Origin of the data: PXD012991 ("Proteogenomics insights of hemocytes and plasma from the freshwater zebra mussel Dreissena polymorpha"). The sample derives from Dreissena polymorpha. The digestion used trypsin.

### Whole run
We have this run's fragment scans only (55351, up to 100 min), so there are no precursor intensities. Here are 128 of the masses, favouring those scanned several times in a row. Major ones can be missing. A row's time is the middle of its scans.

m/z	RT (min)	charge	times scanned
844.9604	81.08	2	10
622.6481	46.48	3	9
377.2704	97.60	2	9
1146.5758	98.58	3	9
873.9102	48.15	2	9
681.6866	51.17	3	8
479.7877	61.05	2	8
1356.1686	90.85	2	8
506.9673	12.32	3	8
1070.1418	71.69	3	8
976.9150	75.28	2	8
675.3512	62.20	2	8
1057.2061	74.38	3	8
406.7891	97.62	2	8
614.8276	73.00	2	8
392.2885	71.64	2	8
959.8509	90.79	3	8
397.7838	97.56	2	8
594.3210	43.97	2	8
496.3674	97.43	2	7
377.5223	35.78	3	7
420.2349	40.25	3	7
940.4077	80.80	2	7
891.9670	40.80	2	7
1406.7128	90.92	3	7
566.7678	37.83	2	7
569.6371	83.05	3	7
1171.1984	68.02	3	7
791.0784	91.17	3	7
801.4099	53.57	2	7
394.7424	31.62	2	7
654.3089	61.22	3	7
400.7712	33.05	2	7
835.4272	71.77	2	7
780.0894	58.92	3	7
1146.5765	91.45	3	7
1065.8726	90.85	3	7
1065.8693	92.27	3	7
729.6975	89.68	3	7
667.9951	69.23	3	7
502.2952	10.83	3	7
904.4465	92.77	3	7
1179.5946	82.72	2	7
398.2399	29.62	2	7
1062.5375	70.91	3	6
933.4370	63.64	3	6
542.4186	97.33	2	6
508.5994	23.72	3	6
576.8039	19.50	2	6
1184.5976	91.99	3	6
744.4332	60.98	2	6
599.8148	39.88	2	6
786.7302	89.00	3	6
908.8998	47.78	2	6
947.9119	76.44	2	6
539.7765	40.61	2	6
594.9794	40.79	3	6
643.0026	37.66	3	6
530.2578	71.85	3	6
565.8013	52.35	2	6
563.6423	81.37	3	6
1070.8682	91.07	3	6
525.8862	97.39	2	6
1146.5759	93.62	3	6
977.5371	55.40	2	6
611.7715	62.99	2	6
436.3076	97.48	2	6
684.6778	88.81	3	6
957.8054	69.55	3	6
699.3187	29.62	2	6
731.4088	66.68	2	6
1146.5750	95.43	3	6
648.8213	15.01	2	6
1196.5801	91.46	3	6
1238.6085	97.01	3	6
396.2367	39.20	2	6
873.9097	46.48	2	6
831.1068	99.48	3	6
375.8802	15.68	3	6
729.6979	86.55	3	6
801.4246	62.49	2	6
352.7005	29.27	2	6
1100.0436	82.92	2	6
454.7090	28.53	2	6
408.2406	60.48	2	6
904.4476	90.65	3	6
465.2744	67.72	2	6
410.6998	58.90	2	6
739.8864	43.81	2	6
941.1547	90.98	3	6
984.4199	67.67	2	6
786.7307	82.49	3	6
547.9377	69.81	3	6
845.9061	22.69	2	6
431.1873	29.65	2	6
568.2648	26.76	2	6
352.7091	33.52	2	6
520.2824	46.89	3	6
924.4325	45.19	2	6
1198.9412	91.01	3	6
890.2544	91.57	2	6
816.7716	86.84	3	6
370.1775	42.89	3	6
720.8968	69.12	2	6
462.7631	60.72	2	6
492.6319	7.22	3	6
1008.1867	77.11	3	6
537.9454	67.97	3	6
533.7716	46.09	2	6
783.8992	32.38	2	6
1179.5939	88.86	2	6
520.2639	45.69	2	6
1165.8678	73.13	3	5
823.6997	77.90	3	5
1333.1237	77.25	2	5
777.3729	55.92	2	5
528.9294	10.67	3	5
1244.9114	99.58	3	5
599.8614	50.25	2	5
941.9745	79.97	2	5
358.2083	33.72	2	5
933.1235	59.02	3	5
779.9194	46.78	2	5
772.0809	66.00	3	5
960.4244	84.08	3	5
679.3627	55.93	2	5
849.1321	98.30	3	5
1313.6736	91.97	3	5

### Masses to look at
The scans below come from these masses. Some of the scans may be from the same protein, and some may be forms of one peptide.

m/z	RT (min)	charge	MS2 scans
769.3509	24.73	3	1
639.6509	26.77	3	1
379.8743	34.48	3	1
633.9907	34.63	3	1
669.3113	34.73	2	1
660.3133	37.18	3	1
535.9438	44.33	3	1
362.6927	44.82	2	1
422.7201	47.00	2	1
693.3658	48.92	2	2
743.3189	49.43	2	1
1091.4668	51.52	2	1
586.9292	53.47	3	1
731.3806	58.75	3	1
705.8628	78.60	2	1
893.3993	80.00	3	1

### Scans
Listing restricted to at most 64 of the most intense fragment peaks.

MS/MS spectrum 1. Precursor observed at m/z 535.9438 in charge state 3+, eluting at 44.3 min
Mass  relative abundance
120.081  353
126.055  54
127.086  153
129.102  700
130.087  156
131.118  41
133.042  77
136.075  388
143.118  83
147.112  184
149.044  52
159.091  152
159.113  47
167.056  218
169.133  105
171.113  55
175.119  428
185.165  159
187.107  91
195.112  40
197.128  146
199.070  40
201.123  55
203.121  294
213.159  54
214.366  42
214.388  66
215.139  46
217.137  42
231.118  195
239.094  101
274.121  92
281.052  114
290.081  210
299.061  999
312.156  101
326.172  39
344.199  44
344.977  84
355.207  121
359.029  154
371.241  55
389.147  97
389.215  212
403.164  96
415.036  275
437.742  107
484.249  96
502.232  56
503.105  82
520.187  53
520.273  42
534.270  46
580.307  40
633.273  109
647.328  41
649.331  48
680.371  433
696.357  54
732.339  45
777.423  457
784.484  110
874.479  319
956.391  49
Interpreted peaks:
y1 +K 147.112
y3 +HA 355.207
y4 +E 484.249
y6 +PV 680.371
y7 +P 777.423
y7^2 389.215
y8 +P 874.479
y8^2 437.742
b2 +MV 231.118
b3 +I 344.199
b5 +C[Carbamidomethyl]E 633.273
b6 +V 732.339
y1-18 129.102
y1-17 130.087
y2-17 201.123
a2 203.121
int(EVP) 326.172
int(C[Carbamidomethyl]EV) 389.147
int(IC[Carbamidomethyl]E) 403.164
int(VIC[Carbamidomethyl]E) 502.232
int(PPPVE) 520.273
imm C(cam) 133.042
Match: MVIC[Carbamidomethyl]EVPPPVEHAK
Confidence in the match: 99%
Other contenders: none in contention
Protein: Sushi, von Willebrand factor type A, EGF and pentraxin domain-containing protein 1 (DPMN_082738, A0A9D3Y9T2)

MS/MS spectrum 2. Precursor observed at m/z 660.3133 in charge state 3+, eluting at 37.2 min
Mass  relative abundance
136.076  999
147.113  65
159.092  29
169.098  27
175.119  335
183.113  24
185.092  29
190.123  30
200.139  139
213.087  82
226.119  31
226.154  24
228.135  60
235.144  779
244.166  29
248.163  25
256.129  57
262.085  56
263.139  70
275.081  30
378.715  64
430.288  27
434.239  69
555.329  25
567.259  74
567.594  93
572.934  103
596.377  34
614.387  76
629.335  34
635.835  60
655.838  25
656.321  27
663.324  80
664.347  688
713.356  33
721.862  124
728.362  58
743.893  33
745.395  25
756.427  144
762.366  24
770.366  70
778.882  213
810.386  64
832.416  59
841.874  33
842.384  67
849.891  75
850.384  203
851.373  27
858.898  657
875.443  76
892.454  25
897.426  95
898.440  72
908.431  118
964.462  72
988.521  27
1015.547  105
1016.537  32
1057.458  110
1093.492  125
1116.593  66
Interpreted peaks:
y1 +R 175.119
y3 +VR 430.288
y6 +GEE 745.395
y10^2 635.835
y11^2 +G 664.347
y12^2 +D 721.862
y13^2 +N 778.882
y14^2 +C[Carbamidomethyl] 858.898
y14^3 572.934
y15^2 +V 908.431
b2 +YV 263.139
y6-17 728.362
y7-17 875.443
y8-17 988.521
y11-17^2 655.838
y13-17^2 770.366
y14-18^2 849.891
y14-17^2 850.384
a2 235.144
int(C[Carbamidomethyl]N) 275.081
imm Y 136.076
Match: YVC[Carbamidomethyl]NDGHQLFGEEVRR
Confidence in the match: 99%
Other contenders: none in contention
Protein: Sushi, von Willebrand factor type A, EGF and pentraxin domain-containing protein 1 (DPMN_082738, A0A9D3Y9T2)

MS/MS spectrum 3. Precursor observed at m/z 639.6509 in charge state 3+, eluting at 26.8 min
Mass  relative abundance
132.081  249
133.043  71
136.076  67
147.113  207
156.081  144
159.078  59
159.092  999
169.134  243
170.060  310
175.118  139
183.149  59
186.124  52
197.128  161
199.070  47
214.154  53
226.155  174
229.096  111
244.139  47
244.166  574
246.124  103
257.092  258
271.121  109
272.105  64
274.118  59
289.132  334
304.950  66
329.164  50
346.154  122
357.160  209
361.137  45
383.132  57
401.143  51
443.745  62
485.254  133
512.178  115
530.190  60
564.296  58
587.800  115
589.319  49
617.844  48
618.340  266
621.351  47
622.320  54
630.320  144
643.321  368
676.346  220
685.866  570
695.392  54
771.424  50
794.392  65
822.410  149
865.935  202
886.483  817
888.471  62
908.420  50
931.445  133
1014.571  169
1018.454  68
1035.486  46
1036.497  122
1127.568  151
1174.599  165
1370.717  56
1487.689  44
Interpreted peaks:
y1 +K 147.113
y2 +P 244.166
y5 +C[Carbamidomethyl]GK 589.319
y6 +S 676.346
y8 +PI 886.483
y8^2 443.745
y9 +K 1014.571
y10 +C[Carbamidomethyl] 1174.599
y10^2 587.800
y12 +PV 1370.717
y12^2 685.866
y15^2 +GSE 822.410
y16^2 +S 865.935
b2 +WS 274.118
y2-18 226.155
y7-18 771.424
a2 246.124
int(PV-28) 169.134
int(GK) 186.124
int(PV) 197.128
int(C[Carbamidomethyl]K) 289.132
int(C[Carbamidomethyl]GK) 346.154
int(PVC[Carbamidomethyl]) 357.160
int(SGSE) 361.137
int(PVC[Carbamidomethyl]K) 485.254
int(PISC[Carbamidomethyl]GK) 643.321
int(PVC[Carbamidomethyl]KPI) 695.392
imm C(cam) 133.043
imm W 159.092
Match: WSGSEPVC[Carbamidomethyl]KPISC[Carbamidomethyl]GKPK
Confidence in the match: 99%
Other contenders: none in contention
Protein: Sushi, von Willebrand factor type A, EGF and pentraxin domain-containing protein 1 (DPMN_082738, A0A9D3Y9T2)

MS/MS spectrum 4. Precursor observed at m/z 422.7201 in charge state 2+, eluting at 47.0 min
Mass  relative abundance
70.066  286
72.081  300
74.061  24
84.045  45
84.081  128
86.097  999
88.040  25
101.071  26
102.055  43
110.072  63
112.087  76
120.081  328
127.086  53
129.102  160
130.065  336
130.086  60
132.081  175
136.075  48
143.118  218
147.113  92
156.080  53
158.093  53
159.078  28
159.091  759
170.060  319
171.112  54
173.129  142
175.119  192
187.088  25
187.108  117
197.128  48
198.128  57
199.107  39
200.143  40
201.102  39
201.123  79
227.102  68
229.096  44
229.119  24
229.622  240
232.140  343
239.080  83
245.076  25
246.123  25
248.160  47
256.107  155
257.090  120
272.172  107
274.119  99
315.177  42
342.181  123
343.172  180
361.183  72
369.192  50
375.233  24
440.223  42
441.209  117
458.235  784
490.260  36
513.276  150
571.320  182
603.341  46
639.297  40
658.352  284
Interpreted peaks:
y1 +R 175.119
y2 +G 232.140
y3 +E 361.183
y4 +P 458.235
y4^2 229.622
y5 +L 571.320
y6 +S 658.352
b2 +WS 274.119
y1-17 158.093
y3-18 343.172
y4-18 440.223
y4-17 441.209
b2-18 256.107
b3-18 369.192
a2 246.123
int(SL-28) 173.129
int(PE-28) 199.107
int(SL) 201.123
int(PE) 227.102
imm P 70.066
imm E-18 84.045
imm L/I 86.097
imm E 102.055
imm R-17 112.087
imm W 159.091
Match: WSLPEGR
Confidence in the match: 99%
Other contenders: none in contention
Protein: Sushi, von Willebrand factor type A, EGF and pentraxin domain-containing protein 1 (DPMN_082738, A0A9D3Y9T2)

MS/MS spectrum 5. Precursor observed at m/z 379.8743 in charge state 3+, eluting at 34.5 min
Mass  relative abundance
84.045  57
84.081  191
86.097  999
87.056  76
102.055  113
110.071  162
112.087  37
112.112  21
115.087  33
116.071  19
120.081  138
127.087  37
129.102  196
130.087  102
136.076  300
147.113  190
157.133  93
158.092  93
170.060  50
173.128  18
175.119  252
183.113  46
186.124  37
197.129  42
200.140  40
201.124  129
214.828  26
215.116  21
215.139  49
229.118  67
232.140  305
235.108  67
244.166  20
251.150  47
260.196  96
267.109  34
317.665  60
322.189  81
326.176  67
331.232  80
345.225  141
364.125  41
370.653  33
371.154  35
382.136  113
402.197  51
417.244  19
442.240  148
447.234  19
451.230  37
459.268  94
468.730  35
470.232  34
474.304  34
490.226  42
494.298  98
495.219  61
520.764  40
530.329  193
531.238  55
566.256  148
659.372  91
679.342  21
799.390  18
Interpreted peaks:
y1 +R 175.119
y2 +G 232.140
y3 +I 345.225
y4 +N 459.268
b3 +ALH 322.189
b4 +E 451.230
b5 +D 566.256
b6 +L 679.342
y1-17 158.092
y2-17 215.116
y4-17 442.240
y7-17 799.390
y8-17^2 468.730
a2 157.133
int(DL-28) 201.124
int(DL) 229.118
int(LH) 251.150
int(HE) 267.109
int(HED-18) 364.125
int(HED) 382.136
int(LHED) 495.219
imm E-18 84.045
imm L/I 86.097
imm N 87.056
imm E 102.055
imm H 110.071
imm R-17 112.087
Match: ALHEDLNIGR
Confidence in the match: 90%
Other contenders: none in contention
Protein: Sushi, von Willebrand factor type A, EGF and pentraxin domain-containing protein 1 (DPMN_082738, A0A9D3Y9T2)

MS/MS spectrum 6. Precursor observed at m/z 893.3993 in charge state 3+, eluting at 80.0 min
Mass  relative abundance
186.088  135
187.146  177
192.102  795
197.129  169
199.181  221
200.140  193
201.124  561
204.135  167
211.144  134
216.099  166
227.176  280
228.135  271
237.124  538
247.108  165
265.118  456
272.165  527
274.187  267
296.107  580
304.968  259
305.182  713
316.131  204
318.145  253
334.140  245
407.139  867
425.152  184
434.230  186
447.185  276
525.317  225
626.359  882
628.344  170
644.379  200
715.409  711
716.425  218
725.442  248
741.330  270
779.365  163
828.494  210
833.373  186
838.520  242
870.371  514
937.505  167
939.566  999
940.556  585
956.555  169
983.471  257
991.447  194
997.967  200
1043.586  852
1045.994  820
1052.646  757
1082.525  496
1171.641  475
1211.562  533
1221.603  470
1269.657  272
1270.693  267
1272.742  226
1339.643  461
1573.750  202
Interpreted peaks:
y2 +GK 204.135
y3 +T 305.182
y4 +E 434.230
y6 +C[Carbamidomethyl]F 741.330
y7 +E 870.371
y9 +VI 1082.525
y10 +E 1211.562
y11 +K 1339.643
y13 +SF 1573.750
y18^2 1045.994
b2 +YT 265.118
b3 +C[Carbamidomethyl] 425.152
b2-18 247.108
b3-18 407.139
a2 237.124
int(YPG) 318.145
int(PGYE) 447.185
Match: YTC[Carbamidomethyl]YPGYEASFKEVIEC[Carbamidomethyl]FETGK
Confidence in the match: 99%
Other contenders: none in contention
Protein: Sushi, von Willebrand factor type A, EGF and pentraxin domain-containing protein 1 (DPMN_082738, A0A9D3Y9T2)

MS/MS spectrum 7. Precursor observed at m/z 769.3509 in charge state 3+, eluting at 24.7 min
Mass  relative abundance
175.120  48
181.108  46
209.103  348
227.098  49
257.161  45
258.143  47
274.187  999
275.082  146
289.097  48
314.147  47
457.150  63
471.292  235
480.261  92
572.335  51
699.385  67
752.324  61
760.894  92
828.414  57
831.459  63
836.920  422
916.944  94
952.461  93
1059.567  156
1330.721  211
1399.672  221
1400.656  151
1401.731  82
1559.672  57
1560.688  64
Interpreted peaks:
y1 +R 175.120
y2 +V 274.187
y6 699.385
y15^2 836.920
y16^2 +C[Carbamidomethyl] 916.944
y17^2 +A 952.461
b3 +GGC[Carbamidomethyl] 275.082
y2-17 257.161
y15-17^2 828.414
b5-17 457.150
int(C[Carbamidomethyl]Q) 289.097
Match: GGC[Carbamidomethyl]QAC[Carbamidomethyl]PASTYKPNDRPGDVR
Confidence in the match: 90%
Other contenders: none in contention
Protein: Sushi, von Willebrand factor type A, EGF and pentraxin domain-containing protein 1 (DPMN_082738, A0A9D3Y9T2)
Apparently also in the isolation window: HATAVVEGTTTPVQK, charge 2, m/z 769.91; its peaks: b2 209.103, y4 471.292, b5 480.261, y8 831.459, y10 1059.567, y13 1330.721

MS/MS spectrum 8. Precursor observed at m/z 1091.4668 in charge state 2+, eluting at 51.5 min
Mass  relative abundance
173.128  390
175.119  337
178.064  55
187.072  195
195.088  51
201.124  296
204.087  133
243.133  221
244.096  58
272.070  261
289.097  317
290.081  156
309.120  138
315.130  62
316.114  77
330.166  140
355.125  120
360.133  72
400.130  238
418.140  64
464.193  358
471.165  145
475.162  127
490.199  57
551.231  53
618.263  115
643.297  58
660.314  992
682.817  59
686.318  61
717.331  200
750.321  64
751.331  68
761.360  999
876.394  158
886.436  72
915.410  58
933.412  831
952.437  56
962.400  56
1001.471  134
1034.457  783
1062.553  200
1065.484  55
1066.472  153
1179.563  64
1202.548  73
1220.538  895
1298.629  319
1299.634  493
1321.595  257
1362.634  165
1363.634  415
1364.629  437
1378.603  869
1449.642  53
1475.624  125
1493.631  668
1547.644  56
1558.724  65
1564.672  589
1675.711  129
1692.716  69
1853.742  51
Interpreted peaks:
y1 +R 175.119
y3 +C[Carbamidomethyl]E 464.193
y5 +PV 660.314
y6 +T 761.360
y7 +D 876.394
y8 +G 933.412
y9 +T 1034.457
y10 +W 1220.538
y11 +T 1321.595
y12 +G 1378.603
y13 +D 1493.631
y14 +A 1564.672
y15 +Q 1692.716
b2 +SI 201.124
b3 +E 330.166
b4 +C[Carbamidomethyl] 490.199
b5 +Q 618.263
b9 962.400
y5-17 643.297
y8-18 915.410
y13-18 1475.624
y14-17 1547.644
y15-17 1675.711
a2 173.128
int(AD) 187.072
int(IE) 243.133
int(ADG) 244.096
int(EC[Carbamidomethyl]-18) 272.070
int(C[Carbamidomethyl]Q) 289.097
int(EC[Carbamidomethyl]) 290.081
int(QAD) 315.130
int(C[Carbamidomethyl]QA) 360.133
int(EC[Carbamidomethyl]Q-18) 400.130
int(EC[Carbamidomethyl]Q) 418.140
int(C[Carbamidomethyl]QAD) 475.162
Match: SIEC[Carbamidomethyl]QADGTWTGDTPVC[Carbamidomethyl]ER
Confidence in the match: 99%
Other contenders: none in contention
Protein: Sushi, von Willebrand factor type A, EGF and pentraxin domain-containing protein 1 (DPMN_082738, A0A9D3Y9T2)

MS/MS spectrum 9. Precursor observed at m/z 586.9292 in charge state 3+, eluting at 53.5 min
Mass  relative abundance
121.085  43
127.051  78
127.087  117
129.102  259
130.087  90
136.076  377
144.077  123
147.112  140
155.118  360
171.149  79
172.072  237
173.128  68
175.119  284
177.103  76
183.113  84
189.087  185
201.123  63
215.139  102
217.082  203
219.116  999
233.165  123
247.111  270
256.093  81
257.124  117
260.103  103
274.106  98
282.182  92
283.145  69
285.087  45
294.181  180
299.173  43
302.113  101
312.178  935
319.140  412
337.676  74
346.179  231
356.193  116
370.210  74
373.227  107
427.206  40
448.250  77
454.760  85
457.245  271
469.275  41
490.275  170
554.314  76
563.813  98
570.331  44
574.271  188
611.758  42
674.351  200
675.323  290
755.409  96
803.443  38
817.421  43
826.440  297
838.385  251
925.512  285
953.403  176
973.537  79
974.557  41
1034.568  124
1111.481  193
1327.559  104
Interpreted peaks:
y1 +R 175.119
y2 +H 312.178
y3 +D 427.206
y4 +F 574.271
y5 +T 675.323
y6 +Y 838.385
y7 +D 953.403
y9 +GT 1111.481
y11 +SE 1327.559
b2 +NG 172.072
b3 +F 319.140
y10-18^2 611.758
b3-17 302.113
a2 144.077
int(SEG-18) 256.093
int(SEG) 274.106
imm Y 136.076
Match: NGFISEGTDYTFDHR
Confidence in the match: 99%
Other contenders: none in contention
Protein: Sushi, von Willebrand factor type A, EGF and pentraxin domain-containing protein 1 (DPMN_082738, A0A9D3Y9T2)

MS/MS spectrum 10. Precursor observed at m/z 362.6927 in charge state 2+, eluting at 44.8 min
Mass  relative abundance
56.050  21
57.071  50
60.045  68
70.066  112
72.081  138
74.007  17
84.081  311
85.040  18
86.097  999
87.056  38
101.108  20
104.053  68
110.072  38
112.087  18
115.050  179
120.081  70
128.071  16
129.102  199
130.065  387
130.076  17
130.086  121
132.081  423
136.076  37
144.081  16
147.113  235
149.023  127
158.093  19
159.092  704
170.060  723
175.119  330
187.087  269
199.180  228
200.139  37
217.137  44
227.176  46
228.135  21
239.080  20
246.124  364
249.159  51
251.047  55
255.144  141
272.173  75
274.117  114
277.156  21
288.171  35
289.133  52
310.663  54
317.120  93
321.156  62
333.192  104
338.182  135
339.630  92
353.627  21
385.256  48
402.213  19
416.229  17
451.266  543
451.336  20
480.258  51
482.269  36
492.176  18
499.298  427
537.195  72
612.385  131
Interpreted peaks: nothing assigned
Match: none found

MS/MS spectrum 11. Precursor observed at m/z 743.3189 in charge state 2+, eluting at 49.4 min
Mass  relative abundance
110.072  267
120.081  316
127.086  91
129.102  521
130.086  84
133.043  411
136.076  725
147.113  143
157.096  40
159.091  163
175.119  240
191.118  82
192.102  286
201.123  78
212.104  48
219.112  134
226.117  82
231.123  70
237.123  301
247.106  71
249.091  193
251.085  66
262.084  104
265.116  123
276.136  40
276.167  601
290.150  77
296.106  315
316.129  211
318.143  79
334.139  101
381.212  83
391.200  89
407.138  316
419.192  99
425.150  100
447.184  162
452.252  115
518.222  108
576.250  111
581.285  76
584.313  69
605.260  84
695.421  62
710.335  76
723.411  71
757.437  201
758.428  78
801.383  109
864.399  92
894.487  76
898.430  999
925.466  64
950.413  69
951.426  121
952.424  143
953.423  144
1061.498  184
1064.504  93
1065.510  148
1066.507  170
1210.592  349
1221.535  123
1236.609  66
Interpreted peaks:
y1 +K 147.113
y3 +SF 381.212
y4 +A 452.252
y5 +E 581.285
y7 +GY 801.383
y8 +P 898.430
y9 +Y 1061.498
y10 +C[Carbamidomethyl] 1221.535
b2 +YT 265.116
b3 +C[Carbamidomethyl] 425.150
y1-18 129.102
y1-17 130.086
b2-18 247.106
b3-18 407.138
a2 237.123
int(YPG) 318.143
int(PGYE) 447.184
int(PGYEA) 518.222
int(PGYEAS) 605.260
imm F 120.081
imm C(cam) 133.043
imm Y 136.076
Match: YTC[Carbamidomethyl]YPGYEASFK
Confidence in the match: 99%
Other contenders: none in contention
Protein: Sushi, von Willebrand factor type A, EGF and pentraxin domain-containing protein 1 (DPMN_082738, A0A9D3Y9T2)

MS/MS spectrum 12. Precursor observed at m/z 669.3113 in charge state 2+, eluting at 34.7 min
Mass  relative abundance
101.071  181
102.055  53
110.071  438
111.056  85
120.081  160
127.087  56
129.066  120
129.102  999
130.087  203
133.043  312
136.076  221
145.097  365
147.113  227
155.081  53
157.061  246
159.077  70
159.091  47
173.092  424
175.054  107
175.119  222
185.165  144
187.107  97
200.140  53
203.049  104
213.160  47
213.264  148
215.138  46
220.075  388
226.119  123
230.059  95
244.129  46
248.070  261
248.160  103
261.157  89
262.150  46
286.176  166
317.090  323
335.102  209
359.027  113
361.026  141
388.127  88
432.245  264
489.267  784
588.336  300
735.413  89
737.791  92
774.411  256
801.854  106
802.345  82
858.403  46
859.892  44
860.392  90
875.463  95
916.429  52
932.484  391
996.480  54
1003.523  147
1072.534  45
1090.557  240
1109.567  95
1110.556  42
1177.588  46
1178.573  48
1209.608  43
Interpreted peaks:
y1 +K 147.113
y2 +T 248.160
y4 +PS 432.245
y5 +G 489.267
y6 +V 588.336
y7 +W 774.411
y8 +T 875.463
y9 +G 932.484
y10 +A 1003.523
y11 +S 1090.557
y12 +S 1177.588
b2 +C[Carbamidomethyl]S 248.070
b3 +S 335.102
y1-18 129.102
y1-17 130.087
y11-18 1072.534
b2-18 230.059
b3-18 317.090
b4-18 388.127
a1 133.043
a2 220.075
int(AG-28) 101.071
int(GP-28) 127.087
int(AG) 129.066
int(GP) 155.081
int(SA) 159.077
imm W 159.091
Match: C[Carbamidomethyl]SSAGTWVGPSTK
Confidence in the match: 99%
Other contenders: none in contention
Protein: Sushi, von Willebrand factor type A, EGF and pentraxin domain-containing protein 1 (DPMN_082738, A0A9D3Y9T2)

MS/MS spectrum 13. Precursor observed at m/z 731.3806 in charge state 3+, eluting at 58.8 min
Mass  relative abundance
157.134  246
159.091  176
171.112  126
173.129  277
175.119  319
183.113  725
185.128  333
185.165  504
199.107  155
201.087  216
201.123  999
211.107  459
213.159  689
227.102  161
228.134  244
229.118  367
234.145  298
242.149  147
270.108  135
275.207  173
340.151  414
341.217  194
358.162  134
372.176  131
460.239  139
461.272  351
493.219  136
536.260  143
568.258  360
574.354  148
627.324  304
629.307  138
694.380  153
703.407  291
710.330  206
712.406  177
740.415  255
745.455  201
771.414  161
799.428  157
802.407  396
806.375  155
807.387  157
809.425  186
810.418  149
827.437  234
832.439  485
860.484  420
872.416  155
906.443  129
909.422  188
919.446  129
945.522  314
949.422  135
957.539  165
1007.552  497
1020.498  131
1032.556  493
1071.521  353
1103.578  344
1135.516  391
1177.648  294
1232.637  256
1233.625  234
Interpreted peaks: nothing assigned
Match: no peptide assigned
Seems to contain ions of: EVEASLEEINISK, charge 2, m/z 730.88; its peaks: b2 229.118, y2 234.145, b3 358.162, y4 461.272, y5 574.354, y7 832.439, y8 945.522, y9 1032.556, y11 1232.637

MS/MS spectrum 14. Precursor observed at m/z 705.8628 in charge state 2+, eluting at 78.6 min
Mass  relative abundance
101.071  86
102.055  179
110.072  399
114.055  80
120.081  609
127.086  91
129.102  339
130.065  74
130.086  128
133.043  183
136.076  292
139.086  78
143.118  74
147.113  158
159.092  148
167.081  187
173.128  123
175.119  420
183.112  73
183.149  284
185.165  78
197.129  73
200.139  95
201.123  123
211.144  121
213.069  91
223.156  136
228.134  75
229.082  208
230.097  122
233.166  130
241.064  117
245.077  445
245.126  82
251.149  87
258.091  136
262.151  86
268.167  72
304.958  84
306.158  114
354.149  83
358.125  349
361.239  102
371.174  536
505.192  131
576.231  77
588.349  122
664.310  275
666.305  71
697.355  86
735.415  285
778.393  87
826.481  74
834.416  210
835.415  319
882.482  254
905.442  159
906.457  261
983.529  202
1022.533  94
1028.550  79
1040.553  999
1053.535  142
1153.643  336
Interpreted peaks:
y1 +R 175.119
y2 +S 262.151
y5 +NIV 588.349
y6 +F 735.415
y7 +F 882.482
y8 +T 983.529
y9 +G 1040.553
y10 +I 1153.643
b2 +C[Carbamidomethyl]P 258.091
b3 +I 371.174
y2-17 245.126
y9-18 1022.533
a1 133.043
a2 230.097
precursor-17^2 697.355
int(PIG) 268.167
imm F 120.081
Match: C[Carbamidomethyl]PIGTFFNIVSR
Confidence in the match: 99%
Other contenders: none in contention
Protein: Sushi, von Willebrand factor type A, EGF and pentraxin domain-containing protein 1 (DPMN_082738, A0A9D3Y9T2)

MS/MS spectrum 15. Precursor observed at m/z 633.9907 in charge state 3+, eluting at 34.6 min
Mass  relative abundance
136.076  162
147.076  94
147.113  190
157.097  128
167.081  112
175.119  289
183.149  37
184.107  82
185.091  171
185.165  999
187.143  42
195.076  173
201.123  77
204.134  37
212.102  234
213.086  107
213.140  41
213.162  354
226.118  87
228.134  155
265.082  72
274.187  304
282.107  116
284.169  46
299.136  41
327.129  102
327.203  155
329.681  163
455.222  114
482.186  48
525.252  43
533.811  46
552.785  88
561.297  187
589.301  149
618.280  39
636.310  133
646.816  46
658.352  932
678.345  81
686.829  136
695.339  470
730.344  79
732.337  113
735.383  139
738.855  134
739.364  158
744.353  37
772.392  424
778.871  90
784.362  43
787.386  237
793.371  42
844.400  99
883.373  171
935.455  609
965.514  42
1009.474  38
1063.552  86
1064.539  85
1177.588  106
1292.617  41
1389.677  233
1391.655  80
Interpreted peaks:
y1 +R 175.119
y2 +V 274.187
y5 +GTE 561.297
y6 +P 658.352
y6^2 329.681
y7 +N 772.392
y8 +Y 935.455
y9 +K 1063.552
y10 +N 1177.588
y10^2 589.301
y11 +D 1292.617
y11^2 646.816
y12 +P 1389.677
y12^2 695.339
y13^2 +S 738.855
y14^2 +P 787.386
y15^2 +N 844.400
b2 +VI 213.162
b3 +N 327.203
b9 965.514
y12-17^2 686.829
y13-17^2 730.344
y14-17^2 778.871
a2 185.165
int(PS-28) 157.097
int(PS-18) 167.081
int(NP-28) 184.107
int(PS) 185.091
int(NP) 212.102
int(PD) 213.086
int(IN) 228.134
int(NPS) 299.136
int(PDN) 327.129
int(PDNK) 455.222
imm Y 136.076
Match: VINPSPDNKYNPGTEVR
Confidence in the match: 99%
Other contenders: none in contention
Protein: Sushi, von Willebrand factor type A, EGF and pentraxin domain-containing protein 1 (DPMN_082738, A0A9D3Y9T2)

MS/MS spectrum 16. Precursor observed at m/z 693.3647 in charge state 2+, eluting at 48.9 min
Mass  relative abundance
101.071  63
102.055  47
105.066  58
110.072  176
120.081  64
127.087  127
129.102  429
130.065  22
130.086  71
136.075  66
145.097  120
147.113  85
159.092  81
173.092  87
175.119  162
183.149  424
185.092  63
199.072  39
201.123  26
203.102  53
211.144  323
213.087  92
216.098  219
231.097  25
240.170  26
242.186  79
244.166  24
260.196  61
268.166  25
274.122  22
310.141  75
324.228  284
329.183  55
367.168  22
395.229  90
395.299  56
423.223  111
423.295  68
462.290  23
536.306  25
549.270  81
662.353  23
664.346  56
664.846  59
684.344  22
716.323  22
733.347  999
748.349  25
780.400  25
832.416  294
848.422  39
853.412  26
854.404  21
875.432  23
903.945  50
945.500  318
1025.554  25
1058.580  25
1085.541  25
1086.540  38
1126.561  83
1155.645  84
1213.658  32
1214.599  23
Interpreted peaks:
y1 +K 147.113
y2 +I 260.196
y4 +TT 462.290
y9 1025.554
b2 +TA 173.092
y1-18 129.102
y1-17 130.086
y2-18 242.186
a2 145.097
imm Y 136.075
Match: TASTTDYALTTIK
Confidence in the match: 90%
Other contenders: none in contention
Protein: Sushi, von Willebrand factor type A, EGF and pentraxin domain-containing protein 1 (DPMN_082738, A0A9D3Y9T2)

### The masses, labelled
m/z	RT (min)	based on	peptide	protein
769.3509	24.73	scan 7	GGC[Carbamidomethyl]QAC[Carbamidomethyl]PASTYKPNDRPGDVR	Sushi, von Willebrand factor type A, EGF and pentraxin domain-containing protein 1 (A0A9D3Y9T2)
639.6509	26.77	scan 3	WSGSEPVC[Carbamidomethyl]KPISC[Carbamidomethyl]GKPK	Sushi, von Willebrand factor type A, EGF and pentraxin domain-containing protein 1 (A0A9D3Y9T2)
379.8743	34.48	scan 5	ALHEDLNIGR	Sushi, von Willebrand factor type A, EGF and pentraxin domain-containing protein 1 (A0A9D3Y9T2)
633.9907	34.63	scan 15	VINPSPDNKYNPGTEVR	Sushi, von Willebrand factor type A, EGF and pentraxin domain-containing protein 1 (A0A9D3Y9T2)
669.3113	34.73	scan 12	C[Carbamidomethyl]SSAGTWVGPSTK	Sushi, von Willebrand factor type A, EGF and pentraxin domain-containing protein 1 (A0A9D3Y9T2)
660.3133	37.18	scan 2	YVC[Carbamidomethyl]NDGHQLFGEEVRR	Sushi, von Willebrand factor type A, EGF and pentraxin domain-containing protein 1 (A0A9D3Y9T2)
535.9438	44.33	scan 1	MVIC[Carbamidomethyl]EVPPPVEHAK	Sushi, von Willebrand factor type A, EGF and pentraxin domain-containing protein 1 (A0A9D3Y9T2)
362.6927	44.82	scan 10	unknown	-
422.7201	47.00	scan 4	WSLPEGR	Sushi, von Willebrand factor type A, EGF and pentraxin domain-containing protein 1 (A0A9D3Y9T2)
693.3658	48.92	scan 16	TASTTDYALTTIK	Sushi, von Willebrand factor type A, EGF and pentraxin domain-containing protein 1 (A0A9D3Y9T2)
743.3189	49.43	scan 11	YTC[Carbamidomethyl]YPGYEASFK	Sushi, von Willebrand factor type A, EGF and pentraxin domain-containing protein 1 (A0A9D3Y9T2)
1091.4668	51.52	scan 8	SIEC[Carbamidomethyl]QADGTWTGDTPVC[Carbamidomethyl]ER	Sushi, von Willebrand factor type A, EGF and pentraxin domain-containing protein 1 (A0A9D3Y9T2)
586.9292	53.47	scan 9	NGFISEGTDYTFDHR	Sushi, von Willebrand factor type A, EGF and pentraxin domain-containing protein 1 (A0A9D3Y9T2)
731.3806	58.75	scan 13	unknown	-
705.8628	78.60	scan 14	C[Carbamidomethyl]PIGTFFNIVSR	Sushi, von Willebrand factor type A, EGF and pentraxin domain-containing protein 1 (A0A9D3Y9T2)
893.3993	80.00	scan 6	YTC[Carbamidomethyl]YPGYEASFKEVIEC[Carbamidomethyl]FETGK	Sushi, von Willebrand factor type A, EGF and pentraxin domain-containing protein 1 (A0A9D3Y9T2)

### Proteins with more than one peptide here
- Scans 1, 2, 3, 4, 5, 6, 7, 8, 9, 11, 12, 14, 15 and 16: 14 peptides of Sushi, von Willebrand factor type A, EGF and pentraxin domain-containing protein 1 (DPMN_082738, A0A9D3Y9T2). These scans cover residues 260-269, 318-338, 978-989, 1403-1415, 1664-1678, 1726-1742, 1869-1890, 1952-1968, 2230-2245, 2533-2551, 2962-2975, 3302-3314 and 3492-3498 of its 3661 residues.